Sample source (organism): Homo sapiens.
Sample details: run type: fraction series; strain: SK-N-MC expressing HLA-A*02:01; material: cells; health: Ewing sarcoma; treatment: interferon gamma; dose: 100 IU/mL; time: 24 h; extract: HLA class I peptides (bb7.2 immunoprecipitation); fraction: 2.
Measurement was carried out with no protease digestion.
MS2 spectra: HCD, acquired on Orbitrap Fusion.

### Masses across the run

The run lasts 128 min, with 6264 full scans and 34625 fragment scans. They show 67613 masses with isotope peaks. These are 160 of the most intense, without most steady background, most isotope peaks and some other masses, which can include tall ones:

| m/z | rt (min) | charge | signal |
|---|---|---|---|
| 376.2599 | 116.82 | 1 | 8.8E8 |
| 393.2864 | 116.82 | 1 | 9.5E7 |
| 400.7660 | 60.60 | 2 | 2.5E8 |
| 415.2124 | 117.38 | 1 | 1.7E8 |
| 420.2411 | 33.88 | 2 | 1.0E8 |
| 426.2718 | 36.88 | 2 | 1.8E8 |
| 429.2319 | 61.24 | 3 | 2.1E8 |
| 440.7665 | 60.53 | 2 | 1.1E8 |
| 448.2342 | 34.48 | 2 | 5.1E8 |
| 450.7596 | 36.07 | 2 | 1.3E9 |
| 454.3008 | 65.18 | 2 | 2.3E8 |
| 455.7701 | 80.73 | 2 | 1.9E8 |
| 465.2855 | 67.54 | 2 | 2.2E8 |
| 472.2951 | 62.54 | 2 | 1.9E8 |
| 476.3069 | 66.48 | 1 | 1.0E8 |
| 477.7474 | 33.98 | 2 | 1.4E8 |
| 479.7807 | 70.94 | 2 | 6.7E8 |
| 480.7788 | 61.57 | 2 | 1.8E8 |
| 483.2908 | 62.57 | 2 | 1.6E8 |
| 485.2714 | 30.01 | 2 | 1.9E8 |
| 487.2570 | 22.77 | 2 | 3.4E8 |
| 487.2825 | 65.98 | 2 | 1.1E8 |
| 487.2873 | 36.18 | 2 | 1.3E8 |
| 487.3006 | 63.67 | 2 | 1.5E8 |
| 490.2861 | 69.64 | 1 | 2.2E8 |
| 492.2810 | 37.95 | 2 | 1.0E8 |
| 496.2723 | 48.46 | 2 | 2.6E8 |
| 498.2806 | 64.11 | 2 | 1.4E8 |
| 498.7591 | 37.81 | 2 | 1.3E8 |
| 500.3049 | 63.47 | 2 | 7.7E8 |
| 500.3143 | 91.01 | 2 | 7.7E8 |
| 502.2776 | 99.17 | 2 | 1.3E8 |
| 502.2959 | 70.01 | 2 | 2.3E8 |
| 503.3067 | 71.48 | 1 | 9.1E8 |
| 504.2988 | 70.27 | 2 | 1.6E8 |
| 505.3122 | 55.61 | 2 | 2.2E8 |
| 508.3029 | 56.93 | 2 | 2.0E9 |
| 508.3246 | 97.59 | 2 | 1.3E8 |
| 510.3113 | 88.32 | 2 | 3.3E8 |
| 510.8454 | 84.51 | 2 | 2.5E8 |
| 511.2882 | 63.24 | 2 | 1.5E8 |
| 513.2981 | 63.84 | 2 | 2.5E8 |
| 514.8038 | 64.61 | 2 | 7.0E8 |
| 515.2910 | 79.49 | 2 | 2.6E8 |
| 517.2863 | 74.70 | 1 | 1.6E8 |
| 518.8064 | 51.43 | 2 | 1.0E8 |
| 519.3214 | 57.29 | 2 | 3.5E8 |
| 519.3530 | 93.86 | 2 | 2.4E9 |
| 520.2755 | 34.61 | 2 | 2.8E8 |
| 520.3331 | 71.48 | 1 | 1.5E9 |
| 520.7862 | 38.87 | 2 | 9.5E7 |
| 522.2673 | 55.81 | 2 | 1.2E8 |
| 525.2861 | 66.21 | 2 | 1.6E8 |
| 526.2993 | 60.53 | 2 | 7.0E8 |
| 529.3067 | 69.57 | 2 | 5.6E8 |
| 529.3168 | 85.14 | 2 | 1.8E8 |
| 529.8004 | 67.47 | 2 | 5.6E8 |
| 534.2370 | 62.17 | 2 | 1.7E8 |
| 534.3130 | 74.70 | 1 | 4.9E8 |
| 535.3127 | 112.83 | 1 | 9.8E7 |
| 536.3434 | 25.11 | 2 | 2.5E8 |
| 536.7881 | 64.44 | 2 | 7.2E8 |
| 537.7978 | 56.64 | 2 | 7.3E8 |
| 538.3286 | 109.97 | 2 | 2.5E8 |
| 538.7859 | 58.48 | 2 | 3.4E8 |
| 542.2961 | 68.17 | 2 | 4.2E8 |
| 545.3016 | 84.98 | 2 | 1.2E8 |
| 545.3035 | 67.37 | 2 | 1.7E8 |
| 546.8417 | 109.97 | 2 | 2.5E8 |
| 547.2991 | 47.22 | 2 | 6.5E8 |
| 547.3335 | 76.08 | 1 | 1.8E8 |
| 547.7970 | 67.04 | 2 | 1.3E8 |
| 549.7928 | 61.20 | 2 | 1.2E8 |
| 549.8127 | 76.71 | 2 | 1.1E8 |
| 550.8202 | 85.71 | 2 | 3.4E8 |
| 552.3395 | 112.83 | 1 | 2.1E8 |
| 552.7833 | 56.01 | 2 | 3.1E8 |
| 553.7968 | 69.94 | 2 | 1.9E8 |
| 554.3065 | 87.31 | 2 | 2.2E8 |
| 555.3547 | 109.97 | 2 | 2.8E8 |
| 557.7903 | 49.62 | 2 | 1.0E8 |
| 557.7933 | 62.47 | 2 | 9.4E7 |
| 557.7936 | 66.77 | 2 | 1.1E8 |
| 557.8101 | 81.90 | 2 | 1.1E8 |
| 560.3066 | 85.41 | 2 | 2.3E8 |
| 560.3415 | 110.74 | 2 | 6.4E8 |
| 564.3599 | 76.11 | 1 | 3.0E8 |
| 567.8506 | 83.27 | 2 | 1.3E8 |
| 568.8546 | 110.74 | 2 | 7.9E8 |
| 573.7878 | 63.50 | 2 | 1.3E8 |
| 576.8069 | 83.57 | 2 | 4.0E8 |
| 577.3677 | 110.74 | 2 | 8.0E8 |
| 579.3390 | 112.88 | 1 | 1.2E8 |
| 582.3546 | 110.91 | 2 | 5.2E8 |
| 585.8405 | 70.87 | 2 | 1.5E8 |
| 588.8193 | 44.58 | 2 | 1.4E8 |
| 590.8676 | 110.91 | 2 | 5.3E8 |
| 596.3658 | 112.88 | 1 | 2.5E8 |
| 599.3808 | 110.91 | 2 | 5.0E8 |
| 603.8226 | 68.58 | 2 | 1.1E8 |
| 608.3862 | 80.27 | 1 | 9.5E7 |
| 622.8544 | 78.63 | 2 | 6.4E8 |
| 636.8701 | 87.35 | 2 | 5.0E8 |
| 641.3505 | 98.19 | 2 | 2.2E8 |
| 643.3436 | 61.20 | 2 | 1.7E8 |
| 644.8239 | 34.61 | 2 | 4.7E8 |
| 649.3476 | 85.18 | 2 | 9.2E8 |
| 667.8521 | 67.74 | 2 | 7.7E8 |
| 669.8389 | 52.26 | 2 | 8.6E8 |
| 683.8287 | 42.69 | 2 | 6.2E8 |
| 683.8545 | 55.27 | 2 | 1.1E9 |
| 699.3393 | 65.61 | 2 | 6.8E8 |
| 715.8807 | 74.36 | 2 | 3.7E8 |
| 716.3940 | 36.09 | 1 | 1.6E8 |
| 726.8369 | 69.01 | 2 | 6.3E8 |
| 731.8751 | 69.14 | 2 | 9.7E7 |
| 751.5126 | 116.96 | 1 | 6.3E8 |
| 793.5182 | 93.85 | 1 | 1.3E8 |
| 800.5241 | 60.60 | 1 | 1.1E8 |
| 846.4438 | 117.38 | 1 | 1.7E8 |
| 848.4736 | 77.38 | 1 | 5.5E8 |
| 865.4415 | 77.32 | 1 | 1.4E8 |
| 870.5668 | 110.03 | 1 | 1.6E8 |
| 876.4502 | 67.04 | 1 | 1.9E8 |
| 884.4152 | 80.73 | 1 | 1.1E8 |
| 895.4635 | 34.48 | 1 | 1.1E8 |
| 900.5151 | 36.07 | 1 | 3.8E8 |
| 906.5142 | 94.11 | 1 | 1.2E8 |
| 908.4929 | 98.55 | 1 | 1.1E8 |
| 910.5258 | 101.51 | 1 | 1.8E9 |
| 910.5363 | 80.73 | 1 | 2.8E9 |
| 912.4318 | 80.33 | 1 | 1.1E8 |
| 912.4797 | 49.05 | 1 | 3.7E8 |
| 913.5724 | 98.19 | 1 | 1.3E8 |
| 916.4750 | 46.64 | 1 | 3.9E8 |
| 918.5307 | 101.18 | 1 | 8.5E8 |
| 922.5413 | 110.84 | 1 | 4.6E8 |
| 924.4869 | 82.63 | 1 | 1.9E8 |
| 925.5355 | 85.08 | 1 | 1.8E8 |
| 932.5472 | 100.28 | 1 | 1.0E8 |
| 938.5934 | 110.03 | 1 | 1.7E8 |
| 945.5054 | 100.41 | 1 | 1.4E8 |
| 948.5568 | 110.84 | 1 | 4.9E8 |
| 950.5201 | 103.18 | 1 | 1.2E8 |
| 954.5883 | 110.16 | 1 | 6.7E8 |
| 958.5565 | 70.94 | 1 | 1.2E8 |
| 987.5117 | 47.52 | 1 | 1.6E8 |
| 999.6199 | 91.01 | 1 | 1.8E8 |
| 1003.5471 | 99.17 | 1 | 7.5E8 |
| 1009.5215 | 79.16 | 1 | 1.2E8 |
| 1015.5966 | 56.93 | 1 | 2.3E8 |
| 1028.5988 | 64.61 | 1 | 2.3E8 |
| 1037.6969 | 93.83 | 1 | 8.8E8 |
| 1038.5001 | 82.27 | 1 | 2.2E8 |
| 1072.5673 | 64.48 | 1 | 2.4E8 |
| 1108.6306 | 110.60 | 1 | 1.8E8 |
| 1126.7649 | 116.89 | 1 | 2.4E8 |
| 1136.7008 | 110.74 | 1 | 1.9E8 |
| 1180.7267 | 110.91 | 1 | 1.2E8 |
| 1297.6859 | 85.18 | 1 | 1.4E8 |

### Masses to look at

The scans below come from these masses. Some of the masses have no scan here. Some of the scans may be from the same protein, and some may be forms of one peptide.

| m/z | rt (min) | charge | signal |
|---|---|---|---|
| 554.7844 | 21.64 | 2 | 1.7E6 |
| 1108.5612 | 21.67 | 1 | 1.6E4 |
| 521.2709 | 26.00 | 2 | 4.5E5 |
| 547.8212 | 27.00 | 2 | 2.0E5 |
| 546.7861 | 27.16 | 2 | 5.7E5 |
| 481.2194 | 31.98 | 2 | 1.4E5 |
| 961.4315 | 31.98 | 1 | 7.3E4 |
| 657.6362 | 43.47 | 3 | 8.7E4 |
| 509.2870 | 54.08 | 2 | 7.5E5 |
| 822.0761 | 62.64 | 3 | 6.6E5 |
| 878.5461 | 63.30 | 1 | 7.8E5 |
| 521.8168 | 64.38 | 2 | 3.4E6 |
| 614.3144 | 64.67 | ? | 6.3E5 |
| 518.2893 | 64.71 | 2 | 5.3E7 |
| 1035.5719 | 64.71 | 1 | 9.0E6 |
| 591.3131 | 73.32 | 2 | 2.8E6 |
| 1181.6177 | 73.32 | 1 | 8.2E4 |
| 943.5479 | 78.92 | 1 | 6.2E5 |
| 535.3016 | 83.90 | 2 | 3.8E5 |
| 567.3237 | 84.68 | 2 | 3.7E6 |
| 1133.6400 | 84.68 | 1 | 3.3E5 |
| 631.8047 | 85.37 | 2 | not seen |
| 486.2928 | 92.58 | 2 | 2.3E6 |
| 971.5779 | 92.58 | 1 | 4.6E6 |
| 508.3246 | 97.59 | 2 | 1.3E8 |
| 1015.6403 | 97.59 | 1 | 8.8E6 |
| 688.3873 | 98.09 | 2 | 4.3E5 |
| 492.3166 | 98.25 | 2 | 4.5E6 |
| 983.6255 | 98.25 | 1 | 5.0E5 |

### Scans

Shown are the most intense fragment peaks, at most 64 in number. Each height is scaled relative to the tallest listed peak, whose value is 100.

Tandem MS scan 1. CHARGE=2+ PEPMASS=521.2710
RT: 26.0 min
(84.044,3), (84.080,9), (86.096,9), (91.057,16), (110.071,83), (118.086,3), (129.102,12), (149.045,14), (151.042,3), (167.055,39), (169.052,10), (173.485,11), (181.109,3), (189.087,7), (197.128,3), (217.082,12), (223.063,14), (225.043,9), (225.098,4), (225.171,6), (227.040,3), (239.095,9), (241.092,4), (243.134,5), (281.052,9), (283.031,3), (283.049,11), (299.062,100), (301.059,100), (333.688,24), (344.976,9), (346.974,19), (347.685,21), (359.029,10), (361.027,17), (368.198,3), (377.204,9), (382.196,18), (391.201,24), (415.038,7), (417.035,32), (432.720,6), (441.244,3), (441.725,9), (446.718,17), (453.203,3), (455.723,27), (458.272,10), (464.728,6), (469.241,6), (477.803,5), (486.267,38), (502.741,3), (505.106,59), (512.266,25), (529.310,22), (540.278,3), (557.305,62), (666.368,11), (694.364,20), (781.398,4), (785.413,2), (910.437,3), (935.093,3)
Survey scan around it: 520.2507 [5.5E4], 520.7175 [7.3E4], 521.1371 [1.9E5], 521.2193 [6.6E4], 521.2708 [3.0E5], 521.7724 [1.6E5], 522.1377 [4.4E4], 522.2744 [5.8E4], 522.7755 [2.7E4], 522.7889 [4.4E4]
What each peak is: 486.27 [b(4)], 557.31 [b(5)], 694.36 [b(6)], 347.69 [b(6)(2+)], 781.40 [b(7)], 391.20 [b(7)(2+)], 910.44 [b(8)], 455.72 [b(8)(2+)], 243.13 [y(2)-18], 469.24 [b(4)-17], 540.28 [b(5)-17], 382.20 [b(7)-18(2+)], 446.72 [b(8)-18(2+)], 458.27 [a(4)], 529.31 [a(5)], 666.37 [a(6)], 512.27 [precursor-18(2+)], 84.04 [immonium E-18], 86.10 [immonium L/I], 110.07 [immonium H]
Possible peptides:
- RISEAHSEL: 0.70

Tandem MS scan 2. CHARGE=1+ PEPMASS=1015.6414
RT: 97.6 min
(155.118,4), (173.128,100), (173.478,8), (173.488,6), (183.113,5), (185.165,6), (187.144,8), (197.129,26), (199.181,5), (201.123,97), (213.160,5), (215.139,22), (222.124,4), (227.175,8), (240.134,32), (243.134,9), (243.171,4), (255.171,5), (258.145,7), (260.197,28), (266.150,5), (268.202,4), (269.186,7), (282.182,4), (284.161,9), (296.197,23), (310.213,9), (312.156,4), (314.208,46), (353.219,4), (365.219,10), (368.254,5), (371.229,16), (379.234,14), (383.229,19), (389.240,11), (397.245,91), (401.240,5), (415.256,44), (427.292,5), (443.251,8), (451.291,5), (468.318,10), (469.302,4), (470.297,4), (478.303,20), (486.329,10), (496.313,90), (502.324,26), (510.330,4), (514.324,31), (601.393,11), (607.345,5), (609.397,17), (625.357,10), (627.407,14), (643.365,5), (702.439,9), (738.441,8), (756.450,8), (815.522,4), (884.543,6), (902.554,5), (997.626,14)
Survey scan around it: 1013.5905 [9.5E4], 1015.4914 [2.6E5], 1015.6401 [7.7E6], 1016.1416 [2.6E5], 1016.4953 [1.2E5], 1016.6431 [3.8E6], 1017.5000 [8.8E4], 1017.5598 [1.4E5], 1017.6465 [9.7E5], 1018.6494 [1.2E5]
What each peak is: 260.20 [y(2)], 389.24 [y(3)], 502.32 [y(4)], 601.39 [y(5)], 702.44 [y(6)], 815.52 [y(7)], 201.12 [b(2)], 314.21 [b(3)], 415.26 [b(4)], 514.32 [b(5)], 627.41 [b(6)], 756.45 [b(7)], 884.54 [b(8)], 371.23 [y(3)-18], 397.25 [b(4)-18], 496.31 [b(5)-18], 609.40 [b(6)-18], 738.44 [b(7)-18], 173.13 [a(2)], 486.33 [a(5)], 997.63 [precursor-18], 185.17 [int(VI-28)], 187.14 [int(LT-28)], 197.13 [int(LT-18)], 199.18 [int(LL-28)], 213.16 [int(VI)], 215.14 [int(LT)], 227.18 [int(LL)], 240.13 [int(EK-18)], 243.13 [int(IE)], 258.15 [int(EK)], 427.29 [int(LLTV)], 443.25 [int(TVIE)], 470.30 [int(VIEK)]
Possible peptides:
- SLLTVIEKL: 0.99

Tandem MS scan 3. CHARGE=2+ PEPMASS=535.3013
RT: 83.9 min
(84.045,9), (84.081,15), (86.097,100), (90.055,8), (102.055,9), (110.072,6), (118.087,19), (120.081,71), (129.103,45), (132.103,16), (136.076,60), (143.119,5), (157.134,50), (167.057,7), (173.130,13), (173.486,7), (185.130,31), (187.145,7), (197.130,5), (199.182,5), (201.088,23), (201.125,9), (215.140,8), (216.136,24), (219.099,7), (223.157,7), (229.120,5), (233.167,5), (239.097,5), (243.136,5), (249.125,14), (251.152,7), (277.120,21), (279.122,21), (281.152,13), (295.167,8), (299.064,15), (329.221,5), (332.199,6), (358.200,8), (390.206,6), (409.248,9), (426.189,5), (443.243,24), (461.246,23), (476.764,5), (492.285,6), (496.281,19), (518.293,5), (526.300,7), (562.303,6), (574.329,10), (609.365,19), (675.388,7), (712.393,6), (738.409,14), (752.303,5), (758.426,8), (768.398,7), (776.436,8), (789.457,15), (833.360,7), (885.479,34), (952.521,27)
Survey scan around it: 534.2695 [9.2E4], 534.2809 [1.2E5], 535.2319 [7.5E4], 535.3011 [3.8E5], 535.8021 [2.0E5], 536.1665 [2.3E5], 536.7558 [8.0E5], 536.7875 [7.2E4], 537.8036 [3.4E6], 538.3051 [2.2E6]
What each peak is: 118.09 [y(1)], 281.15 [y(2)], 409.25 [y(3)], 496.28 [y(4)], 609.37 [y(5)], 738.41 [y(6)], 885.48 [y(7)], 443.24 [y(7)(2+)], 185.13 [b(2)], 332.20 [b(3)], 461.25 [b(4)], 574.33 [b(5)], 789.46 [b(7)], 952.52 [b(8)], 476.76 [b(8)(2+)], 157.13 [a(2)], 526.30 [precursor-18(2+)], 173.13 [int(IS-28)], 201.13 [int(IS)], 215.14 [int(EI-28)], 216.14 [int(SK)], 243.14 [int(EI)], 249.13 [int(FE-28)], 277.12 [int(FE)], 329.22 [int(ISK)], 390.21 [int(LFE)], 492.29 [int(ISKY)], 84.05 [immonium E-18], 84.08 [immonium K-17], 86.10 [immonium L/I], 102.06 [immonium E], 120.08 [immonium F], 136.08 [immonium Y]
Possible peptides:
- ALFEISKYV: 0.99

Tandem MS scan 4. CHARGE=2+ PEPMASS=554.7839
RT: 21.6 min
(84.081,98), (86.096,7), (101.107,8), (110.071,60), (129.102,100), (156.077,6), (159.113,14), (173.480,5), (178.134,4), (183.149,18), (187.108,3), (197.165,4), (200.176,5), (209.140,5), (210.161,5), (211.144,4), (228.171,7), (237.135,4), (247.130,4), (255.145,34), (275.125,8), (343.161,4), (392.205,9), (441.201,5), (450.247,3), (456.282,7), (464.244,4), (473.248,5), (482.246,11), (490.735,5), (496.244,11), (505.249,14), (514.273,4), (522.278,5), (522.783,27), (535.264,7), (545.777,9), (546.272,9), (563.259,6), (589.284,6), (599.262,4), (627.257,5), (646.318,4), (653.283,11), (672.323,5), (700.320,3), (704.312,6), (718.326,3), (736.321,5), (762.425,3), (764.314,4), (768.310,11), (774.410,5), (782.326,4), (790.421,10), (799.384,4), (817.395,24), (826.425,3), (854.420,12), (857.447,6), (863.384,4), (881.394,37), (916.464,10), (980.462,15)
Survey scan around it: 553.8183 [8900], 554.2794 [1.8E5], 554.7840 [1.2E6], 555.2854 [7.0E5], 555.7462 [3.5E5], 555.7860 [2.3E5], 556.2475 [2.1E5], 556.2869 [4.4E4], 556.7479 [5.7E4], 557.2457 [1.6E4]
What each peak is: 255.15 [y(2)], 392.21 [y(3)], 653.28 [y(5)], 768.31 [y(6)], 881.39 [y(7)], 441.20 [y(7)(2+)], 980.46 [y(8)], 490.74 [y(8)(2+)], 228.17 [b(2)], 456.28 [b(4)], 854.42 [b(7)], 496.24 [b(8)(2+)], 237.14 [y(2)-18], 589.28 [y(5)-64], 704.31 [y(6)-64], 817.40 [y(7)-64], 863.38 [y(7)-18], 916.46 [y(8)-64], 210.16 [b(2)-18], 211.14 [b(2)-17], 790.42 [b(7)-64], 101.11 [a(1)], 200.18 [a(2)], 826.43 [a(7)], 522.78 [precursor-64(2+)], 545.78 [precursor-18(2+)], 546.27 [precursor-17(2+)], 343.16 [int(LDN)], 84.08 [immonium K-17], 86.10 [immonium L/I], 110.07 [immonium H]
Possible peptides:
- KVLDNM(ox)HHV: 0.99

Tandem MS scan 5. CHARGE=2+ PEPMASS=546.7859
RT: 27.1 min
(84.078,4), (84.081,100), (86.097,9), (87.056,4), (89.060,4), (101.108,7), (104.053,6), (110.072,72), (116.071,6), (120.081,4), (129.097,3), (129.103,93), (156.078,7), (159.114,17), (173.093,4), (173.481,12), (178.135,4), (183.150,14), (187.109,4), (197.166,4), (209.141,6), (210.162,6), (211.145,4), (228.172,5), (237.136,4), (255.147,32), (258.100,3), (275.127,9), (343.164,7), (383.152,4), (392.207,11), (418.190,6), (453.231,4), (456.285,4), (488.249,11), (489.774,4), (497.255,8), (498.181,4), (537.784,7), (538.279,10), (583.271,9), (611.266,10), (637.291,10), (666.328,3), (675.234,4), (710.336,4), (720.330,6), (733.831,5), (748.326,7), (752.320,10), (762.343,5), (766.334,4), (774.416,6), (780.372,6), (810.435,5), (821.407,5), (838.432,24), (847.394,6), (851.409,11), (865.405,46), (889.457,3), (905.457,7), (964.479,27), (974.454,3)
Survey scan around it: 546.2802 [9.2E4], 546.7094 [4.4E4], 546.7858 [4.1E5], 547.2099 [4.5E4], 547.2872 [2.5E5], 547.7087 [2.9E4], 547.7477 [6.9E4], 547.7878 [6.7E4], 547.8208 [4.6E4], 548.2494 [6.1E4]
Compared with scan 4, this peptide measures about 16.00 Da lighter. Recurring here: that scan's b(2), b(4), y(2) and y(3). Shifted by that mass, divided by the ion's charge: scan 4's b(7) to 838.43, b(8)(2+) to 488.25, y(5) to 637.29, y(6) to 752.32, y(7) to 865.41.
What each peak is: 255.15 [y(2)], 392.21 [y(3)], 637.29 [y(5)], 752.32 [y(6)], 865.41 [y(7)], 964.48 [y(8)], 228.17 [b(2)], 456.29 [b(4)], 838.43 [b(7)], 488.25 [b(8)(2+)], 237.14 [y(2)-18], 847.39 [y(7)-18], 210.16 [b(2)-18], 211.15 [b(2)-17], 821.41 [b(7)-17], 101.11 [a(1)], 810.44 [a(7)], 537.78 [precursor-18(2+)], 538.28 [precursor-17(2+)], 275.13 [int(HH)], 343.16 [int(LDN)], 383.15 [int(NMH)], 498.18 [int(DNMH)], 84.08 [immonium K-17], 86.10 [immonium L/I], 87.06 [immonium N], 104.05 [immonium M], 110.07 [immonium H]
Possible peptides:
- KVLDNMHHV: 0.99

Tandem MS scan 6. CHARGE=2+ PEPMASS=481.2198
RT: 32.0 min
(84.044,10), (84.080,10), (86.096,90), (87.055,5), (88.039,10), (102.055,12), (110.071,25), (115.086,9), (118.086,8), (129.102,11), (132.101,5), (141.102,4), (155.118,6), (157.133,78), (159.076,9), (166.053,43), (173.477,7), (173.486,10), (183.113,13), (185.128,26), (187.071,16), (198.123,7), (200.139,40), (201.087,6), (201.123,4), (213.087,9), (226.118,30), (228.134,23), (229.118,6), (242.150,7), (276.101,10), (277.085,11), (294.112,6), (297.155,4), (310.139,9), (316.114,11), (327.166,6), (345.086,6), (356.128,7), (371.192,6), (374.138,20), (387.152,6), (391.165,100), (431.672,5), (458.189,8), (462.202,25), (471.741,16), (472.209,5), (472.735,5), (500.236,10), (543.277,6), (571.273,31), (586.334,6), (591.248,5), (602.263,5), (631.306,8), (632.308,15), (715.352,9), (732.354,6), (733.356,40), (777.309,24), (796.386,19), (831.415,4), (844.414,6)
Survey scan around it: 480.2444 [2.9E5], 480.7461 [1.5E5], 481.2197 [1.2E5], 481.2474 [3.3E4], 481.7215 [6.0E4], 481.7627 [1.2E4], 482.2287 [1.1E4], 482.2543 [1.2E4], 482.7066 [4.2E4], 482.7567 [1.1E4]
What each peak is: 166.05 [y(1)], 294.11 [y(2)], 391.17 [y(3)], 462.20 [y(4)], 591.25 [y(5)], 777.31 [y(7)], 185.13 [b(2)], 242.15 [b(3)], 371.19 [b(4)], 500.24 [b(5)], 571.27 [b(6)], 796.39 [b(8)], 276.10 [y(2)-18], 277.09 [y(2)-17], 327.17 [y(3)-64], 374.14 [y(3)-17], 157.13 [a(2)], 543.28 [a(6)], 472.21 [precursor-18(2+)], 159.08 [int(GE-28)], 187.07 [int(GE)], 198.12 [int(PQ-28)], 201.09 [int(EA)], 226.12 [int(PQ)], 297.16 [int(APQ)], 316.11 [int(GEE)], 387.15 [int(GEEA)], 84.04 [immonium E-18], 86.10 [immonium L/I], 102.06 [immonium E]
Possible peptides:
- AIGEEAPQM(ox): 0.99

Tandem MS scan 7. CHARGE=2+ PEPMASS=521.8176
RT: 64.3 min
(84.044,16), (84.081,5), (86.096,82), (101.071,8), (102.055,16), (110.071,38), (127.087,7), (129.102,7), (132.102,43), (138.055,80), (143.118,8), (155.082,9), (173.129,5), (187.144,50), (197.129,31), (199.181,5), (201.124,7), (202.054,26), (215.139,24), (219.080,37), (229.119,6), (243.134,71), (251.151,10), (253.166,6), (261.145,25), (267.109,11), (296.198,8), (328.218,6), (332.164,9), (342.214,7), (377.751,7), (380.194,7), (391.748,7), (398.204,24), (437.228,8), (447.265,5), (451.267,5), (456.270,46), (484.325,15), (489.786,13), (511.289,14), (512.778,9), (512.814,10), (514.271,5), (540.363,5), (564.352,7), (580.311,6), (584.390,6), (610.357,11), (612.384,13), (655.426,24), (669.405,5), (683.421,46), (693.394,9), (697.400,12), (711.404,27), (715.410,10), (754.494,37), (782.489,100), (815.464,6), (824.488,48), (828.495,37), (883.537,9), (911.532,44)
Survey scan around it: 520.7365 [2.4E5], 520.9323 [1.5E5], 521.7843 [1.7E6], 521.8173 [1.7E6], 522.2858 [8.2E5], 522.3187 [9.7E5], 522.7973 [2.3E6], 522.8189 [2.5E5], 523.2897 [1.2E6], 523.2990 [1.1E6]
What each peak is: 132.10 [y(1)], 261.15 [y(2)], 715.41 [y(6)], 828.50 [y(7)], 215.14 [b(2)], 484.33 [b(4)], 612.38 [b(5)], 683.42 [b(6)], 342.21 [b(6)(2+)], 782.49 [b(7)], 391.75 [b(7)(2+)], 911.53 [b(8)], 456.27 [b(8)(2+)], 243.13 [y(2)-18], 697.40 [y(6)-18], 197.13 [b(2)-18], 447.27 [b(8)-18(2+)], 187.14 [a(2)], 584.39 [a(5)], 655.43 [a(6)], 754.49 [a(7)], 883.54 [a(8)], 512.81 [precursor-18(2+)], 201.12 [int(VE-28)], 229.12 [int(VE)], 84.04 [immonium E-18], 86.10 [immonium L/I], 101.07 [immonium Q], 102.06 [immonium E]
Possible peptides:
- TLLRQAVEL: 0.99
Probably mixed in: AM(ox)LTVLHEI (2+), giving 219.08 [b(2)], 332.16 [b(3)], 398.20 [y(3)], 511.29 [y(4)], 610.36 [y(5)], 711.40 [y(6)], 824.49 [y(7)]

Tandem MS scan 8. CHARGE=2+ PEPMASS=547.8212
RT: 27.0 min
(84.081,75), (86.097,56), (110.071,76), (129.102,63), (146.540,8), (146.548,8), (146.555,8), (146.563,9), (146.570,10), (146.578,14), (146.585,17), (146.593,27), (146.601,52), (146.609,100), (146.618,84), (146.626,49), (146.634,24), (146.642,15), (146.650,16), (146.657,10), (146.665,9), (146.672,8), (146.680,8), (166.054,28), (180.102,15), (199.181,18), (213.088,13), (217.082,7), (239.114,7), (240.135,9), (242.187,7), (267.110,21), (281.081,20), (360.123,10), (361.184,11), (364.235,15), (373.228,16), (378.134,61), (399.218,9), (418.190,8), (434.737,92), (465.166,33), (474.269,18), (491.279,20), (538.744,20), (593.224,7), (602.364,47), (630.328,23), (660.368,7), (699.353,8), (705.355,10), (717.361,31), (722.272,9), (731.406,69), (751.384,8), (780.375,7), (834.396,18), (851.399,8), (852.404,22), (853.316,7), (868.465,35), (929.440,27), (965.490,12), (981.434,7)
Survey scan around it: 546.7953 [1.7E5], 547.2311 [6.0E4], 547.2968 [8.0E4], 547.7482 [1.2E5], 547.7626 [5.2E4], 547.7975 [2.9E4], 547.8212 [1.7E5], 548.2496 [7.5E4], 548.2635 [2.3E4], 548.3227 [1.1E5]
What each peak is: 361.18 [y(3)], 474.27 [y(4)], 602.36 [y(5)], 731.41 [y(6)], 868.47 [y(7)], 434.74 [y(7)(2+)], 491.28 [y(8)(2+)], 364.24 [b(3)], 199.18 [a(2)], 84.08 [immonium K-17], 86.10 [immonium L/I], 110.07 [immonium H]
Possible peptides:
- LLHEKIRDA: 0.99
Probably mixed in: KIMEQSPDM(ox) (2+), giving 166.05 [y(1)], 242.19 [b(2)], 281.08 [y(2)], 373.23 [b(3)], 378.13 [y(3)], 465.17 [y(4)], 593.22 [y(5)], 630.33 [b(5)], 717.36 [b(6)], 722.27 [y(6)], 929.44 [b(8)]

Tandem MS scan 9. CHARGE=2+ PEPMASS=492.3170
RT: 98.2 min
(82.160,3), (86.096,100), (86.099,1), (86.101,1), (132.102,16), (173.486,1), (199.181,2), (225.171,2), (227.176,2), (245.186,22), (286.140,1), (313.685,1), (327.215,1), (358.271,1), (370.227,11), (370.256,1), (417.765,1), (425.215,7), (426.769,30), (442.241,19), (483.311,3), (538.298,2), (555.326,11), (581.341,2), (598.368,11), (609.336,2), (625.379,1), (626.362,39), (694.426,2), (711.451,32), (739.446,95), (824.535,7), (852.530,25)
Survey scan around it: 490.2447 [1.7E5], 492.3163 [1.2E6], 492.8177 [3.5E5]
What each peak is: 132.10 [y(1)], 245.19 [y(2)], 358.27 [y(3)], 327.22 [b(3)], 442.24 [b(4)], 555.33 [b(5)], 626.36 [b(6)], 313.69 [b(6)(2+)], 739.45 [b(7)], 370.23 [b(7)(2+)], 852.53 [b(8)], 426.77 [b(8)(2+)], 227.18 [y(2)-18], 425.22 [b(4)-17], 538.30 [b(5)-17], 609.34 [b(6)-17], 417.77 [b(8)-18(2+)], 598.37 [a(6)], 711.45 [a(7)], 824.54 [a(8)], 483.31 [precursor-18(2+)], 286.14 [int(LGD)], 86.10 [immonium L/I]
Possible peptides:
- RLGDLALLL: 0.99

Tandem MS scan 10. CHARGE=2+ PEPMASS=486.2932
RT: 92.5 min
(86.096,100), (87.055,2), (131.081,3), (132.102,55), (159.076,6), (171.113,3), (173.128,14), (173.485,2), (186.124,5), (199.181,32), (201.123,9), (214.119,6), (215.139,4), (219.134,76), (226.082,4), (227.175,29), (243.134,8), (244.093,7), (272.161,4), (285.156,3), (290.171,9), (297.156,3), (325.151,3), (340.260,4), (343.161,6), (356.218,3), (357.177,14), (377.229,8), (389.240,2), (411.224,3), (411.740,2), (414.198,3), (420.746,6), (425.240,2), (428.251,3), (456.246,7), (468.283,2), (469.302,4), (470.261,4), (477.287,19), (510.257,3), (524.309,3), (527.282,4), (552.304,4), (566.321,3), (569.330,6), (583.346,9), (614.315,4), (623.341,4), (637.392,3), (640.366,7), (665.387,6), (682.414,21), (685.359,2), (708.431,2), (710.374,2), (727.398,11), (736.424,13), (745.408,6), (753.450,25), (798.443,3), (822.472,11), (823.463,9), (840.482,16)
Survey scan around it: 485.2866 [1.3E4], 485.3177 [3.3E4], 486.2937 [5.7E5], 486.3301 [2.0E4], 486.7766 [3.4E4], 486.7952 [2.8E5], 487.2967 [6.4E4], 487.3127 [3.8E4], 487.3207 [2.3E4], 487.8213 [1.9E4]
What each peak is: 132.10 [y(1)], 219.13 [y(2)], 290.17 [y(3)], 389.24 [y(4)], 745.41 [y(7)], 227.18 [b(2)], 340.26 [b(3)], 469.30 [b(4)], 583.35 [b(5)], 682.41 [b(6)], 753.45 [b(7)], 840.48 [b(8)], 201.12 [y(2)-18], 272.16 [y(3)-18], 614.32 [y(6)-18], 727.40 [y(7)-18], 566.32 [b(5)-17], 665.39 [b(6)-17], 736.42 [b(7)-17], 822.47 [b(8)-18], 823.46 [b(8)-17], 199.18 [a(2)], 477.29 [precursor-18(2+)], 131.08 [int(AS-28)], 159.08 [int(AS)], 171.11 [int(VA)], 186.12 [int(NV-28)], 214.12 [int(NV)], 215.14 [int(IE-28)], 226.08 [int(EN-18)], 243.13 [int(IE)], 244.09 [int(EN)], 285.16 [int(NVA)], 325.15 [int(ENV-18)], 343.16 [int(ENV)], 356.22 [int(LIE)], 357.18 [int(IEN)], 414.20 [int(ENVA)], 456.25 [int(IENV)], 470.26 [int(LIEN)], 86.10 [immonium L/I], 87.06 [immonium N]
Possible peptides:
- LLIENVASL: 0.99

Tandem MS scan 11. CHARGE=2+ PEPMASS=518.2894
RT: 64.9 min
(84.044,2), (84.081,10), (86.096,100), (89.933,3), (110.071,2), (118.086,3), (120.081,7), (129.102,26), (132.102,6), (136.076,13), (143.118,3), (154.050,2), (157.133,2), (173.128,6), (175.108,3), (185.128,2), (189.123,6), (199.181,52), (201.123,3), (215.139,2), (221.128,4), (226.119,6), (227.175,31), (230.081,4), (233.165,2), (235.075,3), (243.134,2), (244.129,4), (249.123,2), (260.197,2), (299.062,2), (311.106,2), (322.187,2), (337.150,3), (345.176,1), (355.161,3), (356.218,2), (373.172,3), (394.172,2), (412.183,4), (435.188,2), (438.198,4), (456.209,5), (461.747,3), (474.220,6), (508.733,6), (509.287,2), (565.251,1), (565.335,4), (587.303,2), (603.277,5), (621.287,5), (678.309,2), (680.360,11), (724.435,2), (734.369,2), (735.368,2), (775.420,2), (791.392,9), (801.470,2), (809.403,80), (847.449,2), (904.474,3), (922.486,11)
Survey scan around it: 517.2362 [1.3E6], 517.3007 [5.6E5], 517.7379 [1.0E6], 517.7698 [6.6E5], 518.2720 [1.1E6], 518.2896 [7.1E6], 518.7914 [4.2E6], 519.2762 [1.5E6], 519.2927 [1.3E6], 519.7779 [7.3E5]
What each peak is: 132.10 [y(1)], 189.12 [y(2)], 565.34 [y(5)], 680.36 [y(6)], 809.40 [y(7)], 922.49 [y(8)], 461.75 [y(8)(2+)], 227.18 [b(2)], 356.22 [b(3)], 847.45 [b(7)], 904.47 [b(8)], 791.39 [y(7)-18], 199.18 [a(2)], 509.29 [precursor-18(2+)], 215.14 [int(IE-28)], 221.13 [int(TF-28)], 243.13 [int(IE)], 244.13 [int(DK)], 249.12 [int(TF)], 345.18 [int(DKT)], 355.16 [int(EDK-18)], 373.17 [int(EDK)], 474.22 [int(EDKT)], 84.04 [immonium E-18], 84.08 [immonium K-17], 86.10 [immonium L/I], 120.08 [immonium F]
Possible peptides:
- IIEDKTFGL: 0.99

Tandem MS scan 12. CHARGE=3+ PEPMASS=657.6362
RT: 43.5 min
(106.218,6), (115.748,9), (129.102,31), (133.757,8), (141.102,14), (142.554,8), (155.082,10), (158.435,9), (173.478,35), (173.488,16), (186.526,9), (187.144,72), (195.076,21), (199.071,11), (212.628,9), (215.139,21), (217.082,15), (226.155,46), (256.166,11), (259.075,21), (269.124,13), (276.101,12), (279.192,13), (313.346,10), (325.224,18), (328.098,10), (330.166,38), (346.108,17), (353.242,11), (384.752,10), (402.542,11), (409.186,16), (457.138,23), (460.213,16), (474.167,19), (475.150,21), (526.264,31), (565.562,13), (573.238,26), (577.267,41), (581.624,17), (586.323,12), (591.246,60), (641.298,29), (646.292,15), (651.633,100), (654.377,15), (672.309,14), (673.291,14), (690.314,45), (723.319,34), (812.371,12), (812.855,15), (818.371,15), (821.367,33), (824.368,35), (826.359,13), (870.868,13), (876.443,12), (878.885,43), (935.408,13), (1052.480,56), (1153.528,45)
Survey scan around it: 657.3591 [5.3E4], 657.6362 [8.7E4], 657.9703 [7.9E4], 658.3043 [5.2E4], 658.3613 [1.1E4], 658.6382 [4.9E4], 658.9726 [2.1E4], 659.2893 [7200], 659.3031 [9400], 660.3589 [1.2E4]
What each peak is: none
Possible peptides: no confident match

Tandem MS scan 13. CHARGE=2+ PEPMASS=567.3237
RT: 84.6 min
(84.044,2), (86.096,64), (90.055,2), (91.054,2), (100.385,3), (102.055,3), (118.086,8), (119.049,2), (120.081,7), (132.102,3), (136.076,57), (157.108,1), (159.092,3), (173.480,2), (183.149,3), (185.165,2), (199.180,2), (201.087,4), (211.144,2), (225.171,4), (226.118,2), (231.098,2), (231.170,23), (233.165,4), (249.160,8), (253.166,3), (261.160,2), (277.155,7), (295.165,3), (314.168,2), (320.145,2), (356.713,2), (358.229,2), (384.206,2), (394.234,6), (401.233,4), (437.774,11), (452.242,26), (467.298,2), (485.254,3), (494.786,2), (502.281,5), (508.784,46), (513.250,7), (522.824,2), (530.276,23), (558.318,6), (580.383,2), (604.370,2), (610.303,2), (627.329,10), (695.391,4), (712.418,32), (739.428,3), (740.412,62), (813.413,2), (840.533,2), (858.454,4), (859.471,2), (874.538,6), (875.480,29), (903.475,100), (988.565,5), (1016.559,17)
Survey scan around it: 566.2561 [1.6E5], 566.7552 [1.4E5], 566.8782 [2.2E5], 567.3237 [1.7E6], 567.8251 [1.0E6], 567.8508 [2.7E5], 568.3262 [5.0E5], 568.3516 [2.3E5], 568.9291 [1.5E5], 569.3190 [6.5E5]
What each peak is: 118.09 [y(1)], 231.17 [y(2)], 394.23 [y(3)], 604.37 [y(5)], 401.23 [b(3)], 530.28 [b(4)], 627.33 [b(5)], 314.17 [b(5)(2+)], 740.41 [b(6)], 903.48 [b(7)], 452.24 [b(7)(2+)], 1016.56 [b(8)], 508.78 [b(8)(2+)], 253.17 [b(2)-17], 384.21 [b(3)-17], 513.25 [b(4)-17], 610.30 [b(5)-17], 502.28 [a(4)], 712.42 [a(6)], 875.48 [a(7)], 988.57 [a(8)], 558.32 [precursor-18(2+)], 183.15 [int(PI-28)], 211.14 [int(PI)], 249.16 [int(IY-28)], 277.16 [int(IY)], 84.04 [immonium E-18], 86.10 [immonium L/I], 102.06 [immonium E], 136.08 [immonium Y]
Possible peptides:
- RLMEPIYLV: 0.99

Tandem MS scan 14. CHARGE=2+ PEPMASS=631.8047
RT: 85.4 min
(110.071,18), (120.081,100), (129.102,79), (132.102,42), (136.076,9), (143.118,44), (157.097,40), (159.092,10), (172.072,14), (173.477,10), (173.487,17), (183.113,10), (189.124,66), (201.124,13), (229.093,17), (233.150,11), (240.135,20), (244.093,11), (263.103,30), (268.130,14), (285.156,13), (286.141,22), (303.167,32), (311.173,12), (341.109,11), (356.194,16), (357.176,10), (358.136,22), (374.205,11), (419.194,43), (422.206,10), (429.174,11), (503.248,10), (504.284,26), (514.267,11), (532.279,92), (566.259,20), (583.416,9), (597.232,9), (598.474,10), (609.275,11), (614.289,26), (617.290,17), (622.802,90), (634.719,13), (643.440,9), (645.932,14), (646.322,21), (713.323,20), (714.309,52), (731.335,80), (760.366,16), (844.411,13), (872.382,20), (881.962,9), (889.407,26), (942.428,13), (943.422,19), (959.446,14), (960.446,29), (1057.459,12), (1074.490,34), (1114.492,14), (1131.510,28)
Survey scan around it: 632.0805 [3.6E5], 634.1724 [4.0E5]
What each peak is: 132.10 [y(1)], 189.12 [y(2)], 303.17 [y(3)], 374.21 [y(4)], 503.25 [y(5)], 617.29 [y(6)], 731.34 [y(7)], 844.41 [y(8)], 959.45 [y(9)], 157.10 [b(2)], 419.19 [b(4)], 532.28 [b(5)], 646.32 [b(6)], 760.37 [b(7)], 889.41 [b(8)], 960.45 [b(9)], 1074.49 [b(10)], 1131.51 [b(11)], 285.16 [y(3)-18], 286.14 [y(3)-17], 356.19 [y(4)-18], 357.18 [y(4)-17], 713.32 [y(7)-18], 714.31 [y(7)-17], 514.27 [b(5)-18], 872.38 [b(8)-17], 942.43 [b(9)-18], 943.42 [b(9)-17], 1057.46 [b(10)-17], 1114.49 [b(11)-17], 129.10 [a(2)], 504.28 [a(5)], 622.80 [precursor-18(2+)], 172.07 [int(NG)], 229.09 [int(NN)], 244.09 [int(NE)], 263.10 [int(FD)], 358.14 [int(NNE)], 429.17 [int(NNEA)], 120.08 [immonium F]
Possible peptides:
- GVFDINNEANGI: 0.99

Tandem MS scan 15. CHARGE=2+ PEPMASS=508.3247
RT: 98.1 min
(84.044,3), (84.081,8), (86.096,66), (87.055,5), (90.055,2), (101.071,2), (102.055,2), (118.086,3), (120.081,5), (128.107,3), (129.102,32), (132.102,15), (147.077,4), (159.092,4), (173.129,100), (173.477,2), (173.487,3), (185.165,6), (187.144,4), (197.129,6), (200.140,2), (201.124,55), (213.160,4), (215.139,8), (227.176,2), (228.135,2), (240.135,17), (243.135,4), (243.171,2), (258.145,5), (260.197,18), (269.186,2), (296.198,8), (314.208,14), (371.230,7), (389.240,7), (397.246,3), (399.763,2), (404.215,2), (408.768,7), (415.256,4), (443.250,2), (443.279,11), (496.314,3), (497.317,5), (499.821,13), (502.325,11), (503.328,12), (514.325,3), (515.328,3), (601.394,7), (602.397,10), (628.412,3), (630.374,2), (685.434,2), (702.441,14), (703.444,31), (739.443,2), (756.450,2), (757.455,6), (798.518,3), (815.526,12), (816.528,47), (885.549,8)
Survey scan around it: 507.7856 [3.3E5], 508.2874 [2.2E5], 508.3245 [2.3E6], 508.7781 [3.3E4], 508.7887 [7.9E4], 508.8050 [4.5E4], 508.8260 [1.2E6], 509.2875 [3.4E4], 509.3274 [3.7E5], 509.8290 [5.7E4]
The same neutral mass as scan 2, at another charge and at about the same time. The peaks in common include scan 2's b(5), b(7), y(2), y(3), y(4), y(5), y(6) and y(7).
What each peak is: 132.10 [y(1)], 260.20 [y(2)], 389.24 [y(3)], 502.33 [y(4)], 601.39 [y(5)], 702.44 [y(6)], 815.53 [y(7)], 201.12 [b(2)], 314.21 [b(3)], 415.26 [b(4)], 514.33 [b(5)], 756.45 [b(7)], 243.17 [y(2)-17], 371.23 [y(3)-18], 296.20 [b(3)-18], 397.25 [b(4)-18], 496.31 [b(5)-18], 173.13 [a(2)], 185.17 [int(VI-28)], 187.14 [int(LT-28)], 197.13 [int(LT-18)], 213.16 [int(VI)], 215.14 [int(LT)], 227.18 [int(LL)], 240.14 [int(EK-18)], 243.14 [int(IE)], 258.15 [int(EK)], 443.25 [int(TVIE)], 84.04 [immonium E-18], 84.08 [immonium K-17], 86.10 [immonium L/I], 102.06 [immonium E]
Possible peptides:
- SLLTVIEKL: 0.99

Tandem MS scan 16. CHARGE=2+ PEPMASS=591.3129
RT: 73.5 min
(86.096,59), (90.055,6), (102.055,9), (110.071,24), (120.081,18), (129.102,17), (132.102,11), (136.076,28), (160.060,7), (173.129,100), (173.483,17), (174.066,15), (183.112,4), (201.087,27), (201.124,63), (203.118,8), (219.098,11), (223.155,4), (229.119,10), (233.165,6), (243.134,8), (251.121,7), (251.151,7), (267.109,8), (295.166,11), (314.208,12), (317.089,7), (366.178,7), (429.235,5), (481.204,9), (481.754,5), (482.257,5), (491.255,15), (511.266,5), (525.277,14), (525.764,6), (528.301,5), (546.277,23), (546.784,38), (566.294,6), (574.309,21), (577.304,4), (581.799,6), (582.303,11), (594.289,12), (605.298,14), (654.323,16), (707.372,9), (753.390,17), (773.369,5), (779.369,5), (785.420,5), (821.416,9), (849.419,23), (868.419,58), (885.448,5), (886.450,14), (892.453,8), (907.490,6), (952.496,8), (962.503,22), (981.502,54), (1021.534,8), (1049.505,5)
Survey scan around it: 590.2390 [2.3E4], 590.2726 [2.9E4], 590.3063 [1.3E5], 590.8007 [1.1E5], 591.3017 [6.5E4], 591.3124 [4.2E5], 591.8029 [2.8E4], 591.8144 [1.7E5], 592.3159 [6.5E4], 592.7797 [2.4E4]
What each peak is: 90.06 [y(1)], 525.28 [y(6)], 654.32 [y(7)], 753.39 [y(8)], 868.42 [y(9)], 981.50 [y(10)], 491.26 [y(10)(2+)], 201.12 [b(2)], 314.21 [b(3)], 429.24 [b(4)], 528.30 [b(5)], 907.49 [b(8)], 1021.53 [b(10)], 511.27 [b(10)(2+)], 546.78 [b(11)(2+)], 183.11 [b(2)-18], 173.13 [a(2)], 582.30 [precursor-18(2+)], 223.16 [int(HL-28)], 229.12 [int(LD)], 251.15 [int(HL)], 267.11 [int(EH)], 366.18 [int(VEH)], 481.20 [int(DVEH)], 86.10 [immonium L/I], 102.06 [immonium E], 110.07 [immonium H]
Possible peptides:
- SLLDVEHLGGAA: 0.99

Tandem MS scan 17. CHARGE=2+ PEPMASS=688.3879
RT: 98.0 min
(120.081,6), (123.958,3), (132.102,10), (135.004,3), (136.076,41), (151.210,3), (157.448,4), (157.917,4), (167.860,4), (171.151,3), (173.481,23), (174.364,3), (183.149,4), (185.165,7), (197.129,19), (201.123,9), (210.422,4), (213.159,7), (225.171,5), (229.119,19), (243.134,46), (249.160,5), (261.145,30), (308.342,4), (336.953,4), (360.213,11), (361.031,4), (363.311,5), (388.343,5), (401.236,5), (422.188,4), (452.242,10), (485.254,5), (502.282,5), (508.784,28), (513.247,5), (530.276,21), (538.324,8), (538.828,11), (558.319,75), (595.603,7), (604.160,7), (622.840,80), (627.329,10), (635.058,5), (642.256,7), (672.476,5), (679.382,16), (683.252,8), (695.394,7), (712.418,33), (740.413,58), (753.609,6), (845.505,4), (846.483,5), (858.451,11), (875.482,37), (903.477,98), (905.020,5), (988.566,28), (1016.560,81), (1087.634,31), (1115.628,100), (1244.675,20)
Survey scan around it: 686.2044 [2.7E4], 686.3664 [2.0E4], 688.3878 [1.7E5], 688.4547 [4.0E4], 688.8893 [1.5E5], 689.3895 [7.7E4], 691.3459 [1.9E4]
Relative to scan 13, this peptide measures about 242.13 Da heavier. Recurring here: that scan's b(3), b(4), b(5), b(6), b(7), b(7)(2+), b(8) and b(8)(2+). Shifted by that mass: scan 13's y(1) to 360.21 (y(3) here).
What each peak is: 132.10 [y(1)], 261.15 [y(2)], 360.21 [y(3)], 401.24 [b(3)], 530.28 [b(4)], 627.33 [b(5)], 740.41 [b(6)], 903.48 [b(7)], 452.24 [b(7)(2+)], 1016.56 [b(8)], 508.78 [b(8)(2+)], 1115.63 [b(9)], 558.32 [b(9)(2+)], 1244.68 [b(10)], 622.84 [b(10)(2+)], 243.13 [y(2)-18], 513.25 [b(4)-17], 502.28 [a(4)], 712.42 [a(6)], 875.48 [a(7)], 988.57 [a(8)], 1087.63 [a(9)], 679.38 [precursor-18(2+)], 185.17 [int(LV-28)], 201.12 [int(VE-28)], 213.16 [int(LV)], 229.12 [int(VE)], 136.08 [immonium Y]
Possible peptides:
- RLMEPIYLVEI: 0.99

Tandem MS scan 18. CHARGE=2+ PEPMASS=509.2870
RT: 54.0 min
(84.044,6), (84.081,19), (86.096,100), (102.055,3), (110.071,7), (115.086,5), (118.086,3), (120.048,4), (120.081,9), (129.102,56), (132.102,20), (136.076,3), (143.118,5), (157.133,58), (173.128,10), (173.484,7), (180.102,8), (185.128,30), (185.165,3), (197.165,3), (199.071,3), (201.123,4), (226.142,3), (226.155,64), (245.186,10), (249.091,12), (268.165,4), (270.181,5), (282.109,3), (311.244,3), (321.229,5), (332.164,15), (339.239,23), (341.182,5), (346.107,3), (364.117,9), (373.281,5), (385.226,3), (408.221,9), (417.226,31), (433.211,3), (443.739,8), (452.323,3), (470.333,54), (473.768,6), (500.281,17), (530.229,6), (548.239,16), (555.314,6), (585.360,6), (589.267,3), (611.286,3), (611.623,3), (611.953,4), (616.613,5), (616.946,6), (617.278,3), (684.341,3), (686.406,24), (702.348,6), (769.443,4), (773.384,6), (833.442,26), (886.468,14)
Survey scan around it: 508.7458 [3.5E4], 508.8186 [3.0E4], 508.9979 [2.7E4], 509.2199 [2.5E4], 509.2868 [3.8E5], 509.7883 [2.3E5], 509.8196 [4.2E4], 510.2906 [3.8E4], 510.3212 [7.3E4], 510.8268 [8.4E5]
What each peak is: 132.10 [y(1)], 245.19 [y(2)], 373.28 [y(3)], 470.33 [y(4)], 585.36 [y(5)], 686.41 [y(6)], 833.44 [y(7)], 417.23 [y(7)(2+)], 473.77 [y(8)(2+)], 185.13 [b(2)], 332.16 [b(3)], 433.21 [b(4)], 548.24 [b(5)], 773.38 [b(7)], 886.47 [b(8)], 443.74 [b(8)(2+)], 452.32 [y(4)-18], 769.44 [y(7)-64], 385.23 [y(7)-64(2+)], 408.22 [y(7)-18(2+)], 268.17 [b(3)-64], 530.23 [b(5)-18], 157.13 [a(2)], 500.28 [precursor-18(2+)], 226.16 [int(PK)], 249.09 [int(M(ox)T)], 339.24 [int(PKL)], 341.18 [int(DPK)], 346.11 [int(M(ox)TD-18)], 364.12 [int(M(ox)TD)], 84.08 [immonium K-17], 86.10 [immonium L/I]
Possible peptides:
- ALM(ox)TDPKLI: 0.99

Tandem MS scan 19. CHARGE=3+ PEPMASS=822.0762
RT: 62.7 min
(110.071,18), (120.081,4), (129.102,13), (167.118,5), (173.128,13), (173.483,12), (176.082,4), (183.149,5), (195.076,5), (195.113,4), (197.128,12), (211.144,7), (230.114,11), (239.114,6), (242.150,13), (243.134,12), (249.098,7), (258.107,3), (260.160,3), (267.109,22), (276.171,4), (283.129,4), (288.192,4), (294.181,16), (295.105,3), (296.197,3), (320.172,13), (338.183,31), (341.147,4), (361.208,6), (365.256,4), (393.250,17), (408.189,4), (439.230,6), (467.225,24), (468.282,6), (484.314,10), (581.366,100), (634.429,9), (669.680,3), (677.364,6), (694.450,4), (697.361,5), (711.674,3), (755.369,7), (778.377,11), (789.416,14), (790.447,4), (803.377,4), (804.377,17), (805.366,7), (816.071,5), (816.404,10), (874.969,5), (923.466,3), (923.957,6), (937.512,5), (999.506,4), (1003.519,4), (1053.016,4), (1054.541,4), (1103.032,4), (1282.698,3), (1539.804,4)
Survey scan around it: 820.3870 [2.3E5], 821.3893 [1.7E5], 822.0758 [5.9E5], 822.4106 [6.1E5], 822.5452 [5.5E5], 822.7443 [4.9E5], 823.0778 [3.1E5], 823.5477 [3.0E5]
What each peak is: none
Possible peptides: not identified

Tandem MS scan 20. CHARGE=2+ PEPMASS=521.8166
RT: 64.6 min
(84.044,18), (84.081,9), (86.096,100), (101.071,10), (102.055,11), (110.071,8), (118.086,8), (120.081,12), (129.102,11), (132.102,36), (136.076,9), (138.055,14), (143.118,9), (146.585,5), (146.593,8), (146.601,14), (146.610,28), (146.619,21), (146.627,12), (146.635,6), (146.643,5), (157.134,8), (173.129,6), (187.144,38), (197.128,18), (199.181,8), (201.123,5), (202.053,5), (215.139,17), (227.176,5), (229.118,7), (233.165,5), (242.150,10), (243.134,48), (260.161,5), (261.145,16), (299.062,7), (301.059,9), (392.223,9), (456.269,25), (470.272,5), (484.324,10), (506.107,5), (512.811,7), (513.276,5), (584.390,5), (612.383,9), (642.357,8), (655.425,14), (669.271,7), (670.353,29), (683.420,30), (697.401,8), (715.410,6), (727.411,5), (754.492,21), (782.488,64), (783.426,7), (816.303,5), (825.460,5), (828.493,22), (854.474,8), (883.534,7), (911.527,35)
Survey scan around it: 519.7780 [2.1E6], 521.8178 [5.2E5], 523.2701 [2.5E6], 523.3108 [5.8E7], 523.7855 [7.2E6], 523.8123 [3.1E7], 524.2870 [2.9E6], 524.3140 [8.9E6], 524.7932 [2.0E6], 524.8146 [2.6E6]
The same precursor as scan 7 and at about the same time. The peaks in common include that scan's b(6), b(7), b(8), b(8)(2+), y(1), y(2), y(6) and y(7).
What each peak is: 132.10 [y(1)], 261.15 [y(2)], 715.41 [y(6)], 828.49 [y(7)], 215.14 [b(2)], 484.32 [b(4)], 612.38 [b(5)], 683.42 [b(6)], 782.49 [b(7)], 911.53 [b(8)], 456.27 [b(8)(2+)], 243.13 [y(2)-18], 697.40 [y(6)-18], 197.13 [b(2)-18], 187.14 [a(2)], 584.39 [a(5)], 655.43 [a(6)], 754.49 [a(7)], 883.53 [a(8)], 512.81 [precursor-18(2+)], 199.18 [int(LL-28)], 201.12 [int(VE-28)], 227.18 [int(LL)], 229.12 [int(VE)], 84.04 [immonium E-18], 86.10 [immonium L/I], 101.07 [immonium Q], 102.06 [immonium E]
Possible peptides:
- TLLRQAVEL: 0.99

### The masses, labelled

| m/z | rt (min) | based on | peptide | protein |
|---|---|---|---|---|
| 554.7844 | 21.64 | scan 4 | KVLDNM(ox)HHV | CYP4F22 |
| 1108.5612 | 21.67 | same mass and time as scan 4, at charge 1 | KVLDNM(ox)HHV | CYP4F22 |
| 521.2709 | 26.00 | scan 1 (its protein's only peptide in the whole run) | RISEAHSEL (uncertain) | TRIM23, if the peptide is right (rests on one peptide) |
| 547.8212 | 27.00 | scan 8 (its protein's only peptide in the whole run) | LLHEKIRDA | ABCE1 (rests on one peptide) |
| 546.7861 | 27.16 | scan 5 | KVLDNMHHV | CYP4F22 |
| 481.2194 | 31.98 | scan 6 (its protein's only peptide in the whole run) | AIGEEAPQM(ox) | RAD23A (rests on one peptide) |
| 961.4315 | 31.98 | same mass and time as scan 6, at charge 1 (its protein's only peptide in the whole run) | AIGEEAPQM(ox) | RAD23A (rests on one peptide) |
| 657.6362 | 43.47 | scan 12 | unknown | - |
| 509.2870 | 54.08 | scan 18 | ALM(ox)TDPKLI | GPX1 |
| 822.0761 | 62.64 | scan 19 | unknown | - |
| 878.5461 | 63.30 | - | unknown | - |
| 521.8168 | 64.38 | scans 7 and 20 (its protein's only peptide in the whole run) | TLLRQAVEL | WDR26 (rests on one peptide) |
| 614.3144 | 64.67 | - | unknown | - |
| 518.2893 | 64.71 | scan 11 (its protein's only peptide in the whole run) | IIEDKTFGL | ZC3H15 (rests on one peptide) |
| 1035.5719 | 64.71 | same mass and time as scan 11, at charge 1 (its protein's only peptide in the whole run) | IIEDKTFGL | ZC3H15 (rests on one peptide) |
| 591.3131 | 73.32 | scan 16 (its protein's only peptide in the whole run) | SLLDVEHLGGAA | HEATR3 (rests on one peptide) |
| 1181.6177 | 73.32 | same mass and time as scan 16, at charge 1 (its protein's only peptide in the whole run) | SLLDVEHLGGAA | HEATR3 (rests on one peptide) |
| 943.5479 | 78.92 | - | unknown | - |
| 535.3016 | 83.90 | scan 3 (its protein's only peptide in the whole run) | ALFEISKYV | CAV2 (rests on one peptide) |
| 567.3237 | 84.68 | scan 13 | RLMEPIYLV | EEF2 |
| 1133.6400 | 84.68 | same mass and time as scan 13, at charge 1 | RLMEPIYLV | EEF2 |
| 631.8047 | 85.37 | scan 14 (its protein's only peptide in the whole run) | GVFDINNEANGI | RAB2A (rests on one peptide) |
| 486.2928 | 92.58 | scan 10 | LLIENVASL | GPX1 |
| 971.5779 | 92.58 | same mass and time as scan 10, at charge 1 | LLIENVASL | GPX1 |
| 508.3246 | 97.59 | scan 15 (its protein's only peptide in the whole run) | SLLTVIEKL | ZNF507 (rests on one peptide) |
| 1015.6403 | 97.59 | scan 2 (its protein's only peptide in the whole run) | SLLTVIEKL | ZNF507 (rests on one peptide) |
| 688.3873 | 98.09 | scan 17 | RLMEPIYLVEI | EEF2 |
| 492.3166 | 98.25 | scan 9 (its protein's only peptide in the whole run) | RLGDLALLL | FANCG (rests on one peptide) |
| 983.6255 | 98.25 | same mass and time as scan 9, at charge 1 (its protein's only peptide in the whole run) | RLGDLALLL | FANCG (rests on one peptide) |

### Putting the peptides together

- Scans 10 and 18: 2 peptides of Glutathione peroxidase 1 (GPX1, P07203). These scans cover residues 40-48 and 142-150 of its 203 residues.
- Scans 13 and 17: 2 peptides of Elongation factor 2 (EEF2, P13639). These scans cover residues 739-749 of its 858 residues.